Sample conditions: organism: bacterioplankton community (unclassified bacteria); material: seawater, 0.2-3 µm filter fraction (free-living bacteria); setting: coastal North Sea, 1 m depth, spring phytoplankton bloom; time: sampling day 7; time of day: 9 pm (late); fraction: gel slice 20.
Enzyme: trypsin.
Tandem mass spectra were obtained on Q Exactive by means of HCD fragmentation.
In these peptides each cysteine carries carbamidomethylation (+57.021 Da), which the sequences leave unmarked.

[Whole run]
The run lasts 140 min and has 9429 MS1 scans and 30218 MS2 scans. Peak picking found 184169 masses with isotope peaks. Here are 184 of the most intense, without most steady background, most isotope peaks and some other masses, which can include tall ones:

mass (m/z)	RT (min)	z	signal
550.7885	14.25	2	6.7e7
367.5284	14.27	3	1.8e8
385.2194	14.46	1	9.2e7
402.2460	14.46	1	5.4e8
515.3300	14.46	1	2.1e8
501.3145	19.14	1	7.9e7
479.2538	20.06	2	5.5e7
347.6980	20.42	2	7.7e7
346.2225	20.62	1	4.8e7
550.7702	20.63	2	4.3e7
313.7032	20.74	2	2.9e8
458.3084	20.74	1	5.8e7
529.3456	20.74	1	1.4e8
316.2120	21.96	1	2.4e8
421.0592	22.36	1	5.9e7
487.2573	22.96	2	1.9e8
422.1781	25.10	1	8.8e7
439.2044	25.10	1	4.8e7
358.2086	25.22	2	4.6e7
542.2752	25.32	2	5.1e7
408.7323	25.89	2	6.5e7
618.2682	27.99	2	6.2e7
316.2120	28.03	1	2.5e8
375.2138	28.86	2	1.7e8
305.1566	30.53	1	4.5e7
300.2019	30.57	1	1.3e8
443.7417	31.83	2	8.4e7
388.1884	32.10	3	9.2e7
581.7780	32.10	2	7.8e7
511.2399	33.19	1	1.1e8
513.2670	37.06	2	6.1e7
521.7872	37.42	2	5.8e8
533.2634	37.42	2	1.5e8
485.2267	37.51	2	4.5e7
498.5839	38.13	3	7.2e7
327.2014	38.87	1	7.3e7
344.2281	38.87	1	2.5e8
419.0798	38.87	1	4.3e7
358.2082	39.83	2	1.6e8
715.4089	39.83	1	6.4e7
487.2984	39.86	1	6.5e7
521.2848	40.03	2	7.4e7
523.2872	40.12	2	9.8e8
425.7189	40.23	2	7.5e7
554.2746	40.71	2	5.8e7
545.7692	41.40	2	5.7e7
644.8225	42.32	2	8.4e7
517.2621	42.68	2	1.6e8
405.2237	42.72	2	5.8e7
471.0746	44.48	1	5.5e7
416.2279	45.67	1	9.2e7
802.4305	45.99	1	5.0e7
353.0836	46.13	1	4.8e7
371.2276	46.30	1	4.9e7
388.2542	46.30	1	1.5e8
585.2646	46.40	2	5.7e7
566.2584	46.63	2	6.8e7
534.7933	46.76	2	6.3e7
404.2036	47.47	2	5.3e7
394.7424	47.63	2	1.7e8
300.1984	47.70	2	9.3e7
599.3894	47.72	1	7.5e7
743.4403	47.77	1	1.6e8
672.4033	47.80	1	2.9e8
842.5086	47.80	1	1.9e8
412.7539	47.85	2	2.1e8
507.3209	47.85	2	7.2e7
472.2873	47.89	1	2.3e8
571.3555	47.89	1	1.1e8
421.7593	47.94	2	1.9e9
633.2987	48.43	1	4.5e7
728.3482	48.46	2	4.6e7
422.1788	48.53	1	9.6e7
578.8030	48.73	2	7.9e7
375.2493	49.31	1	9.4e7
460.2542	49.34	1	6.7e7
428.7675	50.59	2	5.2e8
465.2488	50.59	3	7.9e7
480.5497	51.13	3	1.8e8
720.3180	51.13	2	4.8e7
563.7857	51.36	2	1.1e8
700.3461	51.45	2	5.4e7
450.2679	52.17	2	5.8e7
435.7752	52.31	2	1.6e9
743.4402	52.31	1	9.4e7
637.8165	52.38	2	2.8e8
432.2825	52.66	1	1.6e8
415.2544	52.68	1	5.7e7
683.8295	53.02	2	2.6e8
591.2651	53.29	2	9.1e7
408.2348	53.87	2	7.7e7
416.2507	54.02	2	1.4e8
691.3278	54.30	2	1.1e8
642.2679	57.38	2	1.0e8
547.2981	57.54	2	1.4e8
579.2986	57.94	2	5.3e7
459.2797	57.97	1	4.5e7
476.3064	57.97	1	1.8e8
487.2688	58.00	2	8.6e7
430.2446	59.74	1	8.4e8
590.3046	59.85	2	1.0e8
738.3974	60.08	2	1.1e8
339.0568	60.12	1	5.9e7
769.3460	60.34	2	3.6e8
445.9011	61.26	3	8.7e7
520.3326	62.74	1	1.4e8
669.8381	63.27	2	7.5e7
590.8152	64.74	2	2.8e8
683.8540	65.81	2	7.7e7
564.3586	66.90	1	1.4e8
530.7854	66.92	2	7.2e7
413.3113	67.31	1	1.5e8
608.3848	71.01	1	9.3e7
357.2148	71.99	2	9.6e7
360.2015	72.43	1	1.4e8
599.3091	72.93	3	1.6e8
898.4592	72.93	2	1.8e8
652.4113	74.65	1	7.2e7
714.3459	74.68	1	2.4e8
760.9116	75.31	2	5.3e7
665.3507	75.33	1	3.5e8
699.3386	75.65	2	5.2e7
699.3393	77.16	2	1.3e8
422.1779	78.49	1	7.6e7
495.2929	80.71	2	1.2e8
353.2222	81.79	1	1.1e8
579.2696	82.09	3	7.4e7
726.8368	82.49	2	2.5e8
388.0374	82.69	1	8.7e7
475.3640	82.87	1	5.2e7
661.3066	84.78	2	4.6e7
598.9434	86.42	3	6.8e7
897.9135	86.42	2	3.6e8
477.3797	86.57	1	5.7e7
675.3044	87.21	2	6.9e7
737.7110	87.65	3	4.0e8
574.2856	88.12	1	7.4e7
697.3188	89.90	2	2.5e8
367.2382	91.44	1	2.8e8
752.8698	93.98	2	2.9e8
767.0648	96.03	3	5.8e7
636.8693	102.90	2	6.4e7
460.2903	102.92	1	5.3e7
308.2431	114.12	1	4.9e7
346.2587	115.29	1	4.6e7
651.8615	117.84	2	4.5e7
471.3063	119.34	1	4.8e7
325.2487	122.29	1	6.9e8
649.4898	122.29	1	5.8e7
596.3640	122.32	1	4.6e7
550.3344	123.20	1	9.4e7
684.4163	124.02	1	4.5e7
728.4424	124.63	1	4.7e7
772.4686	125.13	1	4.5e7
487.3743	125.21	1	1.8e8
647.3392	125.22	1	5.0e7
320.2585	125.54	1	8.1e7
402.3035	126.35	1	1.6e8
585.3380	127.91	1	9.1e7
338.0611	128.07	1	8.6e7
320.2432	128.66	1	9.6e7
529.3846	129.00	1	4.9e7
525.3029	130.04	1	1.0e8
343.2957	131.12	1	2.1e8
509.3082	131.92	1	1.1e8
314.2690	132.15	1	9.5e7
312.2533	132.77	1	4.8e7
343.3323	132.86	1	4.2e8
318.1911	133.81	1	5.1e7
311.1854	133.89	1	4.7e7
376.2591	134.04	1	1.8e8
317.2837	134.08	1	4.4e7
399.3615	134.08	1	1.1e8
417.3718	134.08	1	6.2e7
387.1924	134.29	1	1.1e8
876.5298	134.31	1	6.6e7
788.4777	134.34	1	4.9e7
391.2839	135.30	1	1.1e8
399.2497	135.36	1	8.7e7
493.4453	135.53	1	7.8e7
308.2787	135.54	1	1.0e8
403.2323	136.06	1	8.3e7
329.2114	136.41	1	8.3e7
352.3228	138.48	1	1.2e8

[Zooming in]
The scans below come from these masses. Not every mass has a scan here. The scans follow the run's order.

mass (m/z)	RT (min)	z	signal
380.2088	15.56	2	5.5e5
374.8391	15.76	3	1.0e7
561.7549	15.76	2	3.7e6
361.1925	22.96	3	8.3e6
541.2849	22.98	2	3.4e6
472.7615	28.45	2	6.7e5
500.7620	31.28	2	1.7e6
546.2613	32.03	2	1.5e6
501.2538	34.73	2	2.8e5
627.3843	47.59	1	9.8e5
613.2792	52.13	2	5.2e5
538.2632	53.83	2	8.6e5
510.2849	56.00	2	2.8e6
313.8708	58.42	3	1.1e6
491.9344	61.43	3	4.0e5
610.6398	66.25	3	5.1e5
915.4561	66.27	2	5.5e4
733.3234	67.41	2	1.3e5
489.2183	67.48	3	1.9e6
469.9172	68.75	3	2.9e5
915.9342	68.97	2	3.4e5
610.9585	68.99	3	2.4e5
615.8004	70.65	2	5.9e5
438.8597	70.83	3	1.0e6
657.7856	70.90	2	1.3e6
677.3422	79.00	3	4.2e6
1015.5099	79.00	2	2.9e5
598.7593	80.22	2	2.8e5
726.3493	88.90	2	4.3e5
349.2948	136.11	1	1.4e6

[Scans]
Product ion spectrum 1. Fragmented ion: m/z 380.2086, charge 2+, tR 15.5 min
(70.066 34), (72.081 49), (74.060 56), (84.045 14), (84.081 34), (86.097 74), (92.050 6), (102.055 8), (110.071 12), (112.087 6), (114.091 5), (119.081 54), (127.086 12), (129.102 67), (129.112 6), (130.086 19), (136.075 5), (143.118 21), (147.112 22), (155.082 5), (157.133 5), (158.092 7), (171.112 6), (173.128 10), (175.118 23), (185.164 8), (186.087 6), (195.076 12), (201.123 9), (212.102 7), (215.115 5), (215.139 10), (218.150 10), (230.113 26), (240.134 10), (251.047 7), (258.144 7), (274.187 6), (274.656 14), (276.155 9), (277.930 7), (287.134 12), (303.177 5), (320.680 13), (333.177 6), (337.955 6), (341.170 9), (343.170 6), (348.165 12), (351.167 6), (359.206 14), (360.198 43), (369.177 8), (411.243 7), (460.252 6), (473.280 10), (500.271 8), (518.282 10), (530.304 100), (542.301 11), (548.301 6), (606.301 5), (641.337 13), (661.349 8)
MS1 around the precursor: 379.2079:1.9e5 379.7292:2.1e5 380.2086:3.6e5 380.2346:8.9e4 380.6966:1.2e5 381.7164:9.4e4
Marked peaks:
175.118  y1
303.177  y3
360.198  y4
473.280  y5
530.304  y6
230.113  b2
287.134  b3
158.092  y1-NH3
215.115  y2-NH3
343.170  y4-NH3
641.337  y7-NH3
212.102  b2-H2O
74.060  a1
186.087  int(GAG)
84.045  imm. Q-NH3
86.097  imm. L/I
112.087  imm. R-NH3
129.112  imm. R
Rank 1: TQGIGAGR
Confidence: almost certain, 99%
Lower-ranked matches: n/a

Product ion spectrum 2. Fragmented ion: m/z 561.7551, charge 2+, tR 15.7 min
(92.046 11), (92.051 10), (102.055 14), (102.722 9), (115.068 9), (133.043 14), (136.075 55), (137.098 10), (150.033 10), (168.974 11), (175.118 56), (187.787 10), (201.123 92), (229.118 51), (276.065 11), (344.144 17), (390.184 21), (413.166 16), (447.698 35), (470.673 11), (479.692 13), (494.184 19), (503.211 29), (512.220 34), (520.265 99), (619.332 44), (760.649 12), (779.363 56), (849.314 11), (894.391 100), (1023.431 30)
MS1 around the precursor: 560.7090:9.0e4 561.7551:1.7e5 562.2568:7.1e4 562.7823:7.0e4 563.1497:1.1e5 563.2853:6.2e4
Marked peaks:
175.118  y1
520.265  y4
619.332  y5
779.363  y6
390.184  y6++
894.391  y7
447.698  y7++
1023.431  y8
512.220  y8++
229.118  b2
344.144  b3
503.211  y8-H2O++
201.123  a2
276.065  int(DC)
102.055  imm. E
133.043  imm. C(cam)
Rank 1: VEDCVGCKR
Confidence: almost certain, 99%
Lower-ranked matches: n/a

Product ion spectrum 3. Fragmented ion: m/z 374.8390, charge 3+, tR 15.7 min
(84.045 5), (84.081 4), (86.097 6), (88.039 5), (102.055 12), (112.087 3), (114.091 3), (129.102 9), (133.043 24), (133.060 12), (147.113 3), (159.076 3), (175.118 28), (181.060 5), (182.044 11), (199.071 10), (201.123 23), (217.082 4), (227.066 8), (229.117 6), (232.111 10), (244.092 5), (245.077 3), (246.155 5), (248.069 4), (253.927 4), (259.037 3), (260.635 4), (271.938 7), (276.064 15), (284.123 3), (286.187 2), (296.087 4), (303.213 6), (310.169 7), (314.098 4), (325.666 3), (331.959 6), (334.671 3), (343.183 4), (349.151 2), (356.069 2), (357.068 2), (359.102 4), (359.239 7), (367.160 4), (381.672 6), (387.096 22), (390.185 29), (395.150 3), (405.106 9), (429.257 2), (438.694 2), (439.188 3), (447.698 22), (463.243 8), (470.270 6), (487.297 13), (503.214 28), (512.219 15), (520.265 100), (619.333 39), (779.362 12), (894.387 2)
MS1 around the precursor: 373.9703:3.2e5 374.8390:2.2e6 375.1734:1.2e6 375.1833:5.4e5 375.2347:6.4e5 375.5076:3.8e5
Same neutral mass as scan 2, in a different charge state and at about the same time. The peaks in common include scan 2's y1, y4, y5, y6, y6++, y7, y7++ and y8++.
Marked peaks:
175.118  y1
303.213  y2
463.243  y3
520.265  y4
260.635  y4++
619.333  y5
310.169  y5++
779.362  y6
390.185  y6++
894.387  y7
447.698  y7++
512.219  y8++
229.117  b2
286.187  y2-NH3
381.672  y6-NH3++
438.694  y7-H2O++
439.188  y7-NH3++
503.214  y8-H2O++
201.123  a2
217.082  int(ED-CO)
227.066  int(ED-H2O)
245.077  int(ED)
248.069  int(DC-CO)
276.064  int(DC)
387.096  int(EDC-H2O)
405.106  int(EDC)
84.045  imm. E-H2O
84.081  imm. K-NH3
88.039  imm. D
102.055  imm. E
112.087  imm. R-NH3
133.043  imm. C(cam)
Rank 1: VEDCVGCKR
Confidence: almost certain, 99%
Lower-ranked matches: n/a

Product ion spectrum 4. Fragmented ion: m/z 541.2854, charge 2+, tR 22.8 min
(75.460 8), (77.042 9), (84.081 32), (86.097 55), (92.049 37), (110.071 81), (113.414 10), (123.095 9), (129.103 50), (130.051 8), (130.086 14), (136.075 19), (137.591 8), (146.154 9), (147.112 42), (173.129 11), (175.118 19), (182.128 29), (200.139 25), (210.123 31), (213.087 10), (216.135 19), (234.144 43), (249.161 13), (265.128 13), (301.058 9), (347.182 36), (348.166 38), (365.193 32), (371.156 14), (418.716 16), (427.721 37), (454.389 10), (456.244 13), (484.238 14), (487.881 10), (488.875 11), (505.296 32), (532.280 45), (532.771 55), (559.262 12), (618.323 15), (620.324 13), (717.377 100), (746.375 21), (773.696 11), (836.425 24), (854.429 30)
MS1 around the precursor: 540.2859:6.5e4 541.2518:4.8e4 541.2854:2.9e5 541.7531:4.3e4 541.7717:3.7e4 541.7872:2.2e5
Marked peaks:
147.112  y1
234.144  y2
505.296  y5
620.324  y6
717.377  y7
854.429  y8
427.721  y8++
365.193  b3
129.103  y1-H2O
130.086  y1-NH3
216.135  y2-H2O
836.425  y8-H2O
418.716  y8-H2O++
210.123  b2-H2O
347.182  b3-H2O
348.166  b3-NH3
559.262  b5-H2O
200.139  a2
532.280  parent-H2O++
532.771  parent-NH3++
213.087  int(PD)
371.156  int(PDTG)
484.238  int(PDTGI)
84.081  imm. K-NH3
86.097  imm. L/I
110.071  imm. H
Rank 1: QVHPDTGISK
Confidence: almost certain, 99%
Lower-ranked matches: n/a

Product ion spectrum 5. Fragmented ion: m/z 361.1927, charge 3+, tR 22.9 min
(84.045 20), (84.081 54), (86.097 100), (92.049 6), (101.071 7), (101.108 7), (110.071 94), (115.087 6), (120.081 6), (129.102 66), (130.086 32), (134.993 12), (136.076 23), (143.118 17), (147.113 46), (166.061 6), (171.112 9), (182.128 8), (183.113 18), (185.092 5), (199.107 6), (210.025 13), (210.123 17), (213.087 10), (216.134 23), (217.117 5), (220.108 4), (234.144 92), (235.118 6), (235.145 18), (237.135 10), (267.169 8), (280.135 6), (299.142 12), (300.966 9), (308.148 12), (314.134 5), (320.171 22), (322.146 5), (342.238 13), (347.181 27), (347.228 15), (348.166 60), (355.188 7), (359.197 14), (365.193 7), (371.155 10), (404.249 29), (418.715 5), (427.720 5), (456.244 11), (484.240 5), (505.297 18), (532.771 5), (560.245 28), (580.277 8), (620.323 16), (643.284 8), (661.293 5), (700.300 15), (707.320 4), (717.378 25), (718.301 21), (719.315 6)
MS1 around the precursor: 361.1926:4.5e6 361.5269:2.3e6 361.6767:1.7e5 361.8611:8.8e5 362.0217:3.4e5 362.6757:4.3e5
The same neutral mass as scan 4, at another charge and at about the same time. The peaks in common include scan 4's b3, y1, y2, y5, y6, y7 and y8++.
Marked peaks:
147.113  y1
234.144  y2
347.228  y3
404.249  y4
505.297  y5
620.323  y6
717.378  y7
427.720  y8++
365.193  b3
129.102  y1-H2O
130.086  y1-NH3
216.134  y2-H2O
217.117  y2-NH3
418.715  y8-H2O++
210.123  b2-H2O
347.181  b3-H2O
348.166  b3-NH3
560.245  b5-NH3
280.135  b5-H2O++
661.293  b6-NH3
101.071  a1
355.188  parent-H2O+++
143.118  int(GI-CO)
171.112  int(GI)
185.092  int(PD-CO)
213.087  int(PD)
235.118  int(HP)
237.135  int(VH)
314.134  int(PDT)
371.155  int(PDTG)
484.240  int(PDTGI)
84.045  imm. Q-NH3
84.081  imm. K-NH3
86.097  imm. L/I
101.108  imm. K
110.071  imm. H
Rank 1: QVHPDTGISK
Confidence: almost certain, 99%
Lower-ranked matches: n/a

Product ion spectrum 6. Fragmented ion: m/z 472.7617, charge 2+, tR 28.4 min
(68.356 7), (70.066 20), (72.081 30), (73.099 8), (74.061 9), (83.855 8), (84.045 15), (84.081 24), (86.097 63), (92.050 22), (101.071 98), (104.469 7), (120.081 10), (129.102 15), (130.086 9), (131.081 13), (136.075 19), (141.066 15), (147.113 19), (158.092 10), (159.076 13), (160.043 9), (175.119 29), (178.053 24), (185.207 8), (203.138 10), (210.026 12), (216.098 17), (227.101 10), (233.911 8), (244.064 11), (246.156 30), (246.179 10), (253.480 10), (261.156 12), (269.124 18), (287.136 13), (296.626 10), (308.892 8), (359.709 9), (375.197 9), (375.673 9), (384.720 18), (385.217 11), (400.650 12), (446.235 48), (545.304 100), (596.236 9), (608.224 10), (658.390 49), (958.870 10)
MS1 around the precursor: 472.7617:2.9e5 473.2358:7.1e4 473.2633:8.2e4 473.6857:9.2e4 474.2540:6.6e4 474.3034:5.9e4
Marked peaks:
175.119  y1
246.156  y2
375.197  y3
446.235  y4
545.304  y5
658.390  y6
159.076  b2
287.136  b3
158.092  y1-NH3
384.720  y7-H2O++
385.217  y7-NH3++
141.066  b2-H2O
269.124  b3-H2O
131.081  a2
216.098  int(SQ)
72.081  imm. V
84.045  imm. E-H2O
86.097  imm. L/I
101.071  imm. Q
Rank 1: ASQIVAEAR
Confidence: almost certain, 99%
Lower-ranked matches: n/a

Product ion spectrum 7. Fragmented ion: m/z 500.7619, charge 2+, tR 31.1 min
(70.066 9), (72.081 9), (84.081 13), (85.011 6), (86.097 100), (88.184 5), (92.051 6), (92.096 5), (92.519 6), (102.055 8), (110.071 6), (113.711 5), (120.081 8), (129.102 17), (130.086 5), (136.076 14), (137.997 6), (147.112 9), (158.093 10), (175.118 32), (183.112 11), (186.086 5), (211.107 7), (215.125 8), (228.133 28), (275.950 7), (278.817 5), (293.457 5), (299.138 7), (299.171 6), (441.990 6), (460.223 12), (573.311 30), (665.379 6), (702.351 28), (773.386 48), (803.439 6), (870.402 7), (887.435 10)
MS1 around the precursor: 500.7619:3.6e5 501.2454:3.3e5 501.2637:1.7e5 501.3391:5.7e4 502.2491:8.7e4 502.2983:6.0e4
Marked peaks:
175.118  y1
460.223  y4
573.311  y5
702.351  y6
773.386  y7
887.435  y8
228.133  b2
299.171  b3
158.093  y1-NH3
870.402  y8-NH3
211.107  b2-NH3
186.086  int(NA)
86.097  imm. L/I
102.055  imm. E
Rank 1: LNAEINNGR
Confidence: almost certain, 99%
Lower-ranked matches: n/a

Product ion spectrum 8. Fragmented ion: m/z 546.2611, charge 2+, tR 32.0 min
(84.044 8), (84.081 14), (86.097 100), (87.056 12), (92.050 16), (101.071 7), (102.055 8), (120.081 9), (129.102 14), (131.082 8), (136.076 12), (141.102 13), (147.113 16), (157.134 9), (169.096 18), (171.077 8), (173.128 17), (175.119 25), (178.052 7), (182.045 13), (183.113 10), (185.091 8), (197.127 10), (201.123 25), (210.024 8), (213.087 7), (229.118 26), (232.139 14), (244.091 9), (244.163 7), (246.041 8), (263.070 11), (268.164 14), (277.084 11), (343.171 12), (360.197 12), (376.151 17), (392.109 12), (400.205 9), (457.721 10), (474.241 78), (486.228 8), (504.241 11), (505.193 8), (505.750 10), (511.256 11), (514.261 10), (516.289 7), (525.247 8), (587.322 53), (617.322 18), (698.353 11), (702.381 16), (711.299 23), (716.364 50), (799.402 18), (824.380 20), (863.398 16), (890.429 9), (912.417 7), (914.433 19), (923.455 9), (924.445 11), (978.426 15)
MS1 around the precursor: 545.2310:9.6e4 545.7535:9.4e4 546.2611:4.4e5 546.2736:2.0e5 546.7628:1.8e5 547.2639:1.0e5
Marked peaks:
175.119  y1
232.139  y2
360.197  y3
474.241  y4
587.322  y5
716.364  y6
863.398  y7
978.426  y8
229.118  b2
376.151  b3
505.193  b4
343.171  y3-NH3
698.353  y6-H2O
799.402  y7-CH4SO
914.433  y8-CH4SO
201.123  a2
514.261  parent-CH4SO++
263.070  int(DM[Oxidation])
277.084  int(M[Oxidation]E)
392.109  int(DM[Oxidation]E)
84.044  imm. E-H2O
86.097  imm. L/I
87.056  imm. N
101.071  imm. Q
102.055  imm. E
Rank 1: LDM[Oxidation]EINQGR
Confidence: almost certain, 99%
Lower-ranked matches: n/a

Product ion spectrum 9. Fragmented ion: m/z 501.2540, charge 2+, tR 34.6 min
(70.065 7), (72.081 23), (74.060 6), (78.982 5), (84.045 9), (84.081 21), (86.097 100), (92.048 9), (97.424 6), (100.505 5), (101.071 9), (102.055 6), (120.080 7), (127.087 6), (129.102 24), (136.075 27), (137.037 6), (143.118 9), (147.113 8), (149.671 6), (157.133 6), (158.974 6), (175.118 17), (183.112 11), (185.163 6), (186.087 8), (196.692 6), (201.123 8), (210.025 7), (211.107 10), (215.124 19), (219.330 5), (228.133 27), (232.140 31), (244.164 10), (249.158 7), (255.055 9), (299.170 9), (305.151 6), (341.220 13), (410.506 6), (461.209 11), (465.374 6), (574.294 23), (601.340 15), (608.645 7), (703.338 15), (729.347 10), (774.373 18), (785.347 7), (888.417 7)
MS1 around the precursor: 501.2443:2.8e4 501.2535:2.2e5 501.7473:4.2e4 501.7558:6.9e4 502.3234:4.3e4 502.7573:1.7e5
Against scan 7, this peptide measures about 0.98 Da heavier. Recurring here: scan 7's b2, b3 and y1. Moved by the same mass: scan 7's y4 to 461.209, y5 to 574.294, y6 to 703.338, y7 to 774.373, y8 to 888.417.
Marked peaks:
175.118  y1
232.140  y2
461.209  y4
574.294  y5
703.338  y6
774.373  y7
888.417  y8
228.133  b2
299.170  b3
211.107  b2-NH3
186.087  int(NA)
84.045  imm. E-H2O
86.097  imm. L/I
102.055  imm. E
Rank 1: LNAEINN[Deamidated]GR
Confidence: highly likely, 95%
Lower-ranked matches: n/a

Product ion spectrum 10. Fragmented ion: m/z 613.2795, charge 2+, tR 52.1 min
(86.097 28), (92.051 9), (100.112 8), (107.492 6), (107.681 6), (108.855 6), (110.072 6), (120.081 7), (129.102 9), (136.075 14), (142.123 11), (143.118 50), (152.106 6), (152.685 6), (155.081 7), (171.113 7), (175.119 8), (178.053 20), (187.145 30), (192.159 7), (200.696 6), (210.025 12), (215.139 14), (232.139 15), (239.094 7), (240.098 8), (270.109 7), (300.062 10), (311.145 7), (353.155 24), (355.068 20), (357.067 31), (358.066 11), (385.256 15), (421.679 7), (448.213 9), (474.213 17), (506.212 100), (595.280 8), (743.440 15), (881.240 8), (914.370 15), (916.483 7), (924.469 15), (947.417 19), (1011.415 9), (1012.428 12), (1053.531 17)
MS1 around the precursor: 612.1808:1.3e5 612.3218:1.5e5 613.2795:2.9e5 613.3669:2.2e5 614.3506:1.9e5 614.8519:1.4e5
Marked peaks:
175.119  y1
232.139  y2
448.213  y4
595.280  y5
914.370  y8
1011.415  y9
506.212  y9++
215.139  b2
947.417  y9-CH4SO
474.213  y9-CH4SO++
187.145  a2
270.109  int(PGD)
86.097  imm. L/I
120.081  imm. F
Rank 1: LTPGDM[Oxidation]FSEGR
Confidence: almost certain, 99%
Lower-ranked matches: n/a

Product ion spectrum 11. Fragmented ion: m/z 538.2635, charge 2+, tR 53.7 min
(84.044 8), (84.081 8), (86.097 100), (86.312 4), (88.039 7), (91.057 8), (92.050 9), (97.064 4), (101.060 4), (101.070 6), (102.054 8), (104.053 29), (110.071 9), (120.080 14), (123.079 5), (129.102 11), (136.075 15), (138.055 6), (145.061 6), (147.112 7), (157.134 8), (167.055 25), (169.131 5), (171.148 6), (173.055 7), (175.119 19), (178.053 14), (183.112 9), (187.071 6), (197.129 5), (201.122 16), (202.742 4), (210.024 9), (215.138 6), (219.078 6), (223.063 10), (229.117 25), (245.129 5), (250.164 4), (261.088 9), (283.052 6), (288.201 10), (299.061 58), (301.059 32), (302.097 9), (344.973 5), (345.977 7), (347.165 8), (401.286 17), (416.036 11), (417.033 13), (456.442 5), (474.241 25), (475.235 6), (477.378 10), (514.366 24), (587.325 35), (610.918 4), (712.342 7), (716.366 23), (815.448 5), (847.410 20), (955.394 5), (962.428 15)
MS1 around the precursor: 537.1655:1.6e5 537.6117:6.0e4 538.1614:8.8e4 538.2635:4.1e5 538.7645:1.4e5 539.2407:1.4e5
Relative to scan 8, this peptide measures about 16.00 Da lighter. Recurring here: scan 8's b2, y1, y4, y5 and y6. Moved by the same mass: that scan's y7 to 847.410, y8 to 962.428.
Marked peaks:
175.119  y1
474.241  y4
587.325  y5
716.366  y6
847.410  y7
962.428  y8
229.117  b2
201.122  a2
84.044  imm. E-H2O
86.097  imm. L/I
88.039  imm. D
101.070  imm. Q
102.054  imm. E
104.053  imm. M
Rank 1: LDMEINQGR
Confidence: almost certain, 99%
Lower-ranked matches: n/a

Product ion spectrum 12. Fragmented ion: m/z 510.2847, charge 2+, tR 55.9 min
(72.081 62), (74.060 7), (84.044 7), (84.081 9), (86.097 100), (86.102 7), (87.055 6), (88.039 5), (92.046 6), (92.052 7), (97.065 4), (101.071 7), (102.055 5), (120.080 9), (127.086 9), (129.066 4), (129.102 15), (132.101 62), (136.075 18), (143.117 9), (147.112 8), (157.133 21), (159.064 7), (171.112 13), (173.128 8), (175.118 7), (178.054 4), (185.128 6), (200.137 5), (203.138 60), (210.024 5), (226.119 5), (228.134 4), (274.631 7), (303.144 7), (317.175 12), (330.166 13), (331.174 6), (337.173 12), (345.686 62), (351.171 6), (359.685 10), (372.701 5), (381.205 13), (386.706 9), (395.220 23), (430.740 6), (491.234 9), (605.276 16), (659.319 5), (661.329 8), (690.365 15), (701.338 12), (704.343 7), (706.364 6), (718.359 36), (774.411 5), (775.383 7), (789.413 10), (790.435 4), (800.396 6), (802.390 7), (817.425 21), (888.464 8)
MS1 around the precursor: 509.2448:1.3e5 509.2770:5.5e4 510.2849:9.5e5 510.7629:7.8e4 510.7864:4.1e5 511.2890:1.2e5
Marked peaks:
132.101  y1
203.138  y2
491.234  b5
605.276  b6
303.144  b6++
718.359  b7
359.685  b7++
817.425  b8
888.464  b9
185.128  y2-H2O
701.338  b7-NH3
351.171  b7-NH3++
800.396  b8-NH3
127.086  a2
690.365  a7
143.117  int(VA-CO)
171.112  int(VA)
200.137  int(NI-CO)
226.119  int(PQ)
228.134  int(NI)
72.081  imm. V
84.044  imm. Q-NH3
86.097  imm. L/I
87.055  imm. N
101.071  imm. Q
Rank 1: GPQAHNIVAI
Confidence: highly likely, 95%
Lower-ranked matches: n/a

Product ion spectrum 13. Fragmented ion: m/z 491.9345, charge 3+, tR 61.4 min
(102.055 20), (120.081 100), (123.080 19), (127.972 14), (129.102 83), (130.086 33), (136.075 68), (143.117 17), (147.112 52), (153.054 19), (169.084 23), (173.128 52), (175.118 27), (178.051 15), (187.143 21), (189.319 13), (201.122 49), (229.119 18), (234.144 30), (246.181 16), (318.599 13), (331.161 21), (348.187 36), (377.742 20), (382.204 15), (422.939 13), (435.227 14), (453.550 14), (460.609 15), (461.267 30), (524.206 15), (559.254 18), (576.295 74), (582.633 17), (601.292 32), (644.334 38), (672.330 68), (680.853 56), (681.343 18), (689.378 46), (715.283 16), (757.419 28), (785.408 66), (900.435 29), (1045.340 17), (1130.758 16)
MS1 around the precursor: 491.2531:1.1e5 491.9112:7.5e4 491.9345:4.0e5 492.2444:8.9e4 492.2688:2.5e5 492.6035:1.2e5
Marked peaks: no assignments
Rank 1: unknown

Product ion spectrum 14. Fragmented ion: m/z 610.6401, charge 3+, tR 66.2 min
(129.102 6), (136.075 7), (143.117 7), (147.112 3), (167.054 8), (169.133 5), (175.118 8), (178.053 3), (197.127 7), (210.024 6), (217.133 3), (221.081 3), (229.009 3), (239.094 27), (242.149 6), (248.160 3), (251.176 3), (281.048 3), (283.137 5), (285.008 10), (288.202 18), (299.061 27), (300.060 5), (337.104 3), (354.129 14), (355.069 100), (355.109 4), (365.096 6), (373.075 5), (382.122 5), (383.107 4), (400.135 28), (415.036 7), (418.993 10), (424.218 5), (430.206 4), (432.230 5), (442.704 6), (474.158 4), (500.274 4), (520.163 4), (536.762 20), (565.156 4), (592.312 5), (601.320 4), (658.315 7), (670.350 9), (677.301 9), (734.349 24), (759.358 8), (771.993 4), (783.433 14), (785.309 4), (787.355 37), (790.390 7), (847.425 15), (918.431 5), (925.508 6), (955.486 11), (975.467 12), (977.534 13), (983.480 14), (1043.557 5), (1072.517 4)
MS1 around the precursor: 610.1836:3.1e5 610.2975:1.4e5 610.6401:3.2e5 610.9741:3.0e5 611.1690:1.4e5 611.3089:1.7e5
Marked peaks:
500.274  y4
734.349  y6
847.425  y7
424.218  y7++
1043.557  y9
658.315  b6
787.355  b7
442.704  b8++
983.480  b9
592.312  b11++
670.350  y6-CH4SO
783.433  y7-CH4SO
143.117  a2
759.358  a7
955.486  a9
Rank 1: GIDRDTEPVLSM[Oxidation]RPLD
Confidence: highly likely, 90%
Lower-ranked matches: n/a

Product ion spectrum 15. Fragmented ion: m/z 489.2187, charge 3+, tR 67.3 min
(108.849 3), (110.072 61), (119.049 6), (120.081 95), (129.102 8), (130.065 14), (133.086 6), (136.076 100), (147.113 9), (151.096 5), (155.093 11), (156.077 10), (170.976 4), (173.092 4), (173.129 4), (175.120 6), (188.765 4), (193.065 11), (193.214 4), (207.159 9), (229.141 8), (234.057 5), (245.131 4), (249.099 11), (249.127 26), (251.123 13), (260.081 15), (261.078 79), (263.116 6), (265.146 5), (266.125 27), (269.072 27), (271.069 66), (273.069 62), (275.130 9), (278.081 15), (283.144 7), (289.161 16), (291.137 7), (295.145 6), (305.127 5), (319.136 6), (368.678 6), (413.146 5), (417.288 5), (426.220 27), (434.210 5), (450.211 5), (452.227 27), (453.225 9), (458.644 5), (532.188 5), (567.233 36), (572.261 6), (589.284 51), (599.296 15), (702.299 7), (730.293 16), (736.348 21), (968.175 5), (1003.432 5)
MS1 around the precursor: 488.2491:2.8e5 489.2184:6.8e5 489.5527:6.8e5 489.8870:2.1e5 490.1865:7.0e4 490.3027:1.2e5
Marked peaks:
156.077  y1
426.220  y3
589.284  y4
295.145  y4++
736.348  y5
368.678  y5++
450.211  y6++
266.125  b2
567.233  b4
730.293  b5
572.261  y4-NH3
249.099  b2-NH3
702.299  a5
110.072  imm. H
120.081  imm. F
136.076  imm. Y
Rank 1: HQWDYFYNRH
Confidence: almost certain, 99%
Lower-ranked matches: n/a

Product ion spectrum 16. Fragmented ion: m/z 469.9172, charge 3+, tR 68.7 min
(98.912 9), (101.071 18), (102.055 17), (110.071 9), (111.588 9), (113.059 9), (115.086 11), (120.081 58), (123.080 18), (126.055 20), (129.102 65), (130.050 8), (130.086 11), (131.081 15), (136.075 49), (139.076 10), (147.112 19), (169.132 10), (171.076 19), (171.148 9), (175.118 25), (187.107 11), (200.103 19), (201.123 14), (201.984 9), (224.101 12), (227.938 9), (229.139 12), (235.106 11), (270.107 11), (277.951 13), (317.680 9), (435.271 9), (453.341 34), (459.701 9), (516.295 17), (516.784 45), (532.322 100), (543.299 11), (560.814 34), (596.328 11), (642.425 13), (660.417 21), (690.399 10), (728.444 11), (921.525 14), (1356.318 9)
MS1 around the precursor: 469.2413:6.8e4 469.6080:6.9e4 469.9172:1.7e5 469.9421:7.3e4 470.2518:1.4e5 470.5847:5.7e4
Marked peaks:
175.118  y1
435.271  y3
532.322  y4
660.417  y5
921.525  y7
560.814  y9++
596.328  y10++
516.784  y8-NH3++
270.107  b3-H2O
102.055  a1
101.071  imm. Q
120.081  imm. F
Rank 1: ESAAQNFKPLFR
Confidence: almost certain, 99%
Lower-ranked matches: n/a

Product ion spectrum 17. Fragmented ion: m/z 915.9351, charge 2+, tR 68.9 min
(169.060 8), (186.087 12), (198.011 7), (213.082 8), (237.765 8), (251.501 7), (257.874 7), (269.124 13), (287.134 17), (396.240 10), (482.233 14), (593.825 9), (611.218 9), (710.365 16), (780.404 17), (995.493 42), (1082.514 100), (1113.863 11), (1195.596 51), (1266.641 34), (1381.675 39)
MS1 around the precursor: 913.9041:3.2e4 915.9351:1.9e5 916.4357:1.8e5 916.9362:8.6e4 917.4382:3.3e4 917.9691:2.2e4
Marked peaks:
482.233  y4
780.404  y7
995.493  y9
1082.514  y10
1195.596  y11
1266.641  y12
1381.675  y13
186.087  b2
287.134  b3
169.060  b2-NH3
269.124  b3-H2O
Rank 1: GQTYDALSSQANISGYR
Confidence: almost certain, 99%
Lower-ranked matches: n/a

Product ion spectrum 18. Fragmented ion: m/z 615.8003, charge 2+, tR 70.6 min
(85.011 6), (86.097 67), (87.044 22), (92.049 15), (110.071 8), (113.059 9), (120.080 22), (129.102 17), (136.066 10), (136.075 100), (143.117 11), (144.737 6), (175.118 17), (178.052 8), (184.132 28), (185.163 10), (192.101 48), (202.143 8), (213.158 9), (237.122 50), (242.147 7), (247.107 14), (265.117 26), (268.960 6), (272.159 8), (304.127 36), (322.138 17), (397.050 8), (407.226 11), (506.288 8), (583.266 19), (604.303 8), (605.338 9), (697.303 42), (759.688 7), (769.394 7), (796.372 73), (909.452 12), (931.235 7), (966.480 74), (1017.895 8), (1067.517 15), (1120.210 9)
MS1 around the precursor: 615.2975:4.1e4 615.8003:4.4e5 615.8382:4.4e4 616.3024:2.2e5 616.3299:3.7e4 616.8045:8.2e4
Marked peaks:
175.118  y1
583.266  y4
697.303  y5
796.372  y6
909.452  y7
966.480  y8
1067.517  y9
265.117  b2
322.138  b3
247.107  b2-H2O
304.127  b3-H2O
237.122  a2
185.163  int(IV-CO)
213.158  int(IV)
272.159  int(TGI)
86.097  imm. L/I
120.080  imm. F
136.075  imm. Y
Rank 1: YTGIVNCFTR
Confidence: almost certain, 99%
Lower-ranked matches: n/a

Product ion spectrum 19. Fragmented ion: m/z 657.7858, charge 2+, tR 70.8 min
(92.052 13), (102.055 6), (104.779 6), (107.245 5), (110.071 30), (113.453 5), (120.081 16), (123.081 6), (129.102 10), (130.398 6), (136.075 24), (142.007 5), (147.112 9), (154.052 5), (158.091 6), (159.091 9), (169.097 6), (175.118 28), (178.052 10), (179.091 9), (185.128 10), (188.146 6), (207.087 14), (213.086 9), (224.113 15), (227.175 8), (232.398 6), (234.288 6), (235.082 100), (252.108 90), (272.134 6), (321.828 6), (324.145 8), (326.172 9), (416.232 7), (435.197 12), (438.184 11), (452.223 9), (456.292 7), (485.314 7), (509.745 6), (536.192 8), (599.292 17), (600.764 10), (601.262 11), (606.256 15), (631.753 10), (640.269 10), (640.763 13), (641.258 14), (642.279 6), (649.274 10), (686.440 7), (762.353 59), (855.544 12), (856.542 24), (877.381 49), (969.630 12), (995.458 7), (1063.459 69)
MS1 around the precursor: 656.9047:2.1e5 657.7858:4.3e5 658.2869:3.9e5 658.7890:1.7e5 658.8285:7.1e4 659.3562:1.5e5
Marked peaks:
175.118  y1
452.223  y3
599.292  y4
762.353  y5
877.381  y6
1063.459  y7
600.764  y8++
252.108  b2
438.184  b3
158.091  y1-NH3
272.134  y2-NH3
435.197  y3-NH3
235.082  b2-NH3
536.192  b4-NH3
224.113  a2
649.274  parent-NH3++
324.145  int(HW)
110.071  imm. H
120.081  imm. F
136.075  imm. Y
159.091  imm. W
601.262  y8++ iso1
Rank 1: NHWDYFYNR
Confidence: almost certain, 99%
Lower-ranked matches: n/a

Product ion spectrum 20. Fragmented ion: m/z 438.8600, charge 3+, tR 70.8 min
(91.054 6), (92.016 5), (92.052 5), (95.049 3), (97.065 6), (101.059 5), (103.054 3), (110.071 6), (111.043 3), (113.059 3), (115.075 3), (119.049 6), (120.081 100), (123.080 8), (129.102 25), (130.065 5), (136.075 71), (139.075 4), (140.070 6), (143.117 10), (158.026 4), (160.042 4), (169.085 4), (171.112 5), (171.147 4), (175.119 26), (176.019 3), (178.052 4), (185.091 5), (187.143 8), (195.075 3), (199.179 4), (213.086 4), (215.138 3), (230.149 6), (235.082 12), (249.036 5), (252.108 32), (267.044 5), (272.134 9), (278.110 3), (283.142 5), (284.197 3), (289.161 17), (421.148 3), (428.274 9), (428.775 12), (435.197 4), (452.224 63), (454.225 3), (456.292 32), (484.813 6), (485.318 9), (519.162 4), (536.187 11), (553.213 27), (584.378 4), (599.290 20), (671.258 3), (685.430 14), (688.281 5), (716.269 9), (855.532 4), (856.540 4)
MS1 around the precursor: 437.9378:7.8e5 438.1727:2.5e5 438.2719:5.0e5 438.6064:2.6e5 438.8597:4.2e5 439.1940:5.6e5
Same neutral mass as scan 19, in a different charge state and at about the same time. Shared peaks include that scan's b2, y1, y3 and y4.
Marked peaks:
175.119  y1
289.161  y2
452.224  y3
599.290  y4
252.108  b2
553.213  b4
716.269  b5
272.134  y2-NH3
435.197  y3-NH3
235.082  b2-NH3
536.187  b4-NH3
688.281  a5
278.110  int(YN)
110.071  imm. H
120.081  imm. F
136.075  imm. Y
Rank 1: NHWDYFYNR
Confidence: almost certain, 99%
Lower-ranked matches: n/a

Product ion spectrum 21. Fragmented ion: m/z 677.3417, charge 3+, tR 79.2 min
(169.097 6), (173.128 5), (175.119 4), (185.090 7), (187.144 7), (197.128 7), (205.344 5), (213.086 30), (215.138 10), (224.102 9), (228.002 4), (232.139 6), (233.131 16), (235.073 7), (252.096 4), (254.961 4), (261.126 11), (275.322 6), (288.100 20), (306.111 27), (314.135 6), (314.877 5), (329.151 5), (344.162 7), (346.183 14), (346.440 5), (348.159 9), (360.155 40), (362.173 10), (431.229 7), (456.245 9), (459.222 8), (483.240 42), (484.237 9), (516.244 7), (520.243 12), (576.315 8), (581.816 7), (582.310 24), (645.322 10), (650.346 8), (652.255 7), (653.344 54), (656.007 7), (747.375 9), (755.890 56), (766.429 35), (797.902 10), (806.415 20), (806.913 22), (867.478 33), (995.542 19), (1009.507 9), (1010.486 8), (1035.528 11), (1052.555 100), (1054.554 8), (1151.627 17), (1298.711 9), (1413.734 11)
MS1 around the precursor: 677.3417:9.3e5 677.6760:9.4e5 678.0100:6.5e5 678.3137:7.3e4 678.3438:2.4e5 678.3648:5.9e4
Marked peaks:
175.119  y1
232.139  y2
346.183  y3
483.240  y4
582.310  y5
653.344  y6
766.429  y7
867.478  y8
995.542  y9
1052.555  y10
1151.627  y11
576.315  y11++
1413.734  y13
755.890  y14++
806.415  y15++
306.111  b3
520.243  b5
329.151  y3-NH3
1035.528  y10-NH3
747.375  y14-NH3++
797.902  y15-NH3++
288.100  b3-H2O
456.245  b5-CH4SO
656.007  parent-CH4SO+++
185.090  int(PD-CO)
187.144  int(IT-CO)
197.128  int(IT-H2O)
213.086  int(PD)
215.138  int(IT)
233.131  int(M[Oxidation]I-CO)
235.073  int(SM[Oxidation])
261.126  int(M[Oxidation]I)
314.135  int(TPD)
344.162  int(M[Oxidation]IT-H2O)
348.159  int(SM[Oxidation]I)
360.155  int(PDF)
362.173  int(M[Oxidation]IT)
459.222  int(PDFV)
516.244  int(PDFVG)
806.913  y15++ iso1
Rank 1: ASM[Oxidation]ITPDFVGQTIAVHNGR
Confidence: almost certain, 99%
Lower-ranked matches: n/a

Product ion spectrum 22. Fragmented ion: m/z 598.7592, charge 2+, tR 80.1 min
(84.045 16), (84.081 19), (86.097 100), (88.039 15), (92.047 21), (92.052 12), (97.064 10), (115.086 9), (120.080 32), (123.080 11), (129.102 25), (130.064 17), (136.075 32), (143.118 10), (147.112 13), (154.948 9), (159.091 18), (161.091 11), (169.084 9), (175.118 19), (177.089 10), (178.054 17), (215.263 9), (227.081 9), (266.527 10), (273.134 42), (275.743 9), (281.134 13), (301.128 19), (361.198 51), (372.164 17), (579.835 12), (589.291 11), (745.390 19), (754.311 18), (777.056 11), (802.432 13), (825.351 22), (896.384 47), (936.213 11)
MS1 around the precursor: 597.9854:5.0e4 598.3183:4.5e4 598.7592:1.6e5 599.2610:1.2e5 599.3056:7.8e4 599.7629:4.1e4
Marked peaks:
175.118  y1
361.198  y2
754.311  y5
825.351  y6
896.384  y7
301.128  b2
372.164  b3
273.134  a2
88.039  imm. D
136.075  imm. Y
159.091  imm. W
Rank 1: NWAAYDDWR
Confidence: almost certain, 99%
Lower-ranked matches: n/a

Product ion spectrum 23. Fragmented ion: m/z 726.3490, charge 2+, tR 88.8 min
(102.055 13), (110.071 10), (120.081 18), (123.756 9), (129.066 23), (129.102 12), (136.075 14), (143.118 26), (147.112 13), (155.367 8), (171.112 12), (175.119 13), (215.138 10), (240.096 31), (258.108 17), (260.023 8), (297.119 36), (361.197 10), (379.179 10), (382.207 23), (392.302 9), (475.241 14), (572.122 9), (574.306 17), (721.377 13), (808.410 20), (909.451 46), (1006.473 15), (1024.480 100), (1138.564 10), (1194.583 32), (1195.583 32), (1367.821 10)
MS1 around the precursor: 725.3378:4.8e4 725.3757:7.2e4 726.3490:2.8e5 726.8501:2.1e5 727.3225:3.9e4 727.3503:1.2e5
Marked peaks:
175.119  y1
361.197  y2
475.241  y3
574.306  y4
721.377  y5
808.410  y6
909.451  y7
1024.480  y8
1194.583  y10
258.108  b2
1006.473  y8-H2O
240.096  b2-H2O
297.119  b3-H2O
102.055  a1
143.118  int(GI-CO)
171.112  int(GI)
120.081  imm. F
1195.583  y10 iso1
Rank 1: EQGIDTSFVNWR
Confidence: almost certain, 99%
Lower-ranked matches: n/a

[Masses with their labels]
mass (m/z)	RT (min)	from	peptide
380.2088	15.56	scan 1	TQGIGAGR
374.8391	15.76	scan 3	VEDCVGCKR
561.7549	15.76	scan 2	VEDCVGCKR
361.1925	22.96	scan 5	QVHPDTGISK
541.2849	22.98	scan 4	QVHPDTGISK
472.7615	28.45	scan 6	ASQIVAEAR
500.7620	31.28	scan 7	LNAEINNGR
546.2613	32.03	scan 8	LDM[Oxidation]EINQGR
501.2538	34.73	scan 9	LNAEINN[Deamidated]GR
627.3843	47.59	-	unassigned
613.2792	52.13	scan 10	LTPGDM[Oxidation]FSEGR
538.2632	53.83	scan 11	LDMEINQGR
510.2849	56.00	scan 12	GPQAHNIVAI
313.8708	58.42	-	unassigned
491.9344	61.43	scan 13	unassigned
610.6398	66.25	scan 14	GIDRDTEPVLSM[Oxidation]RPLD
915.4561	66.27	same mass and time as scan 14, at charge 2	GIDRDTEPVLSM[Oxidation]RPLD
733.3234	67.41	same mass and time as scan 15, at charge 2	HQWDYFYNRH
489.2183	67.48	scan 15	HQWDYFYNRH
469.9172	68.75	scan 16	ESAAQNFKPLFR
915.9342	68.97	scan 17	GQTYDALSSQANISGYR
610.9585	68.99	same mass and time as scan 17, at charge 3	GQTYDALSSQANISGYR
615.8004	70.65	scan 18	YTGIVNCFTR
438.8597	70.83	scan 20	NHWDYFYNR
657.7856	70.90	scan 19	NHWDYFYNR
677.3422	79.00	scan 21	ASM[Oxidation]ITPDFVGQTIAVHNGR
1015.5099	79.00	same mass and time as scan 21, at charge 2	ASM[Oxidation]ITPDFVGQTIAVHNGR
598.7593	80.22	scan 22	NWAAYDDWR
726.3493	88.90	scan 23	EQGIDTSFVNWR
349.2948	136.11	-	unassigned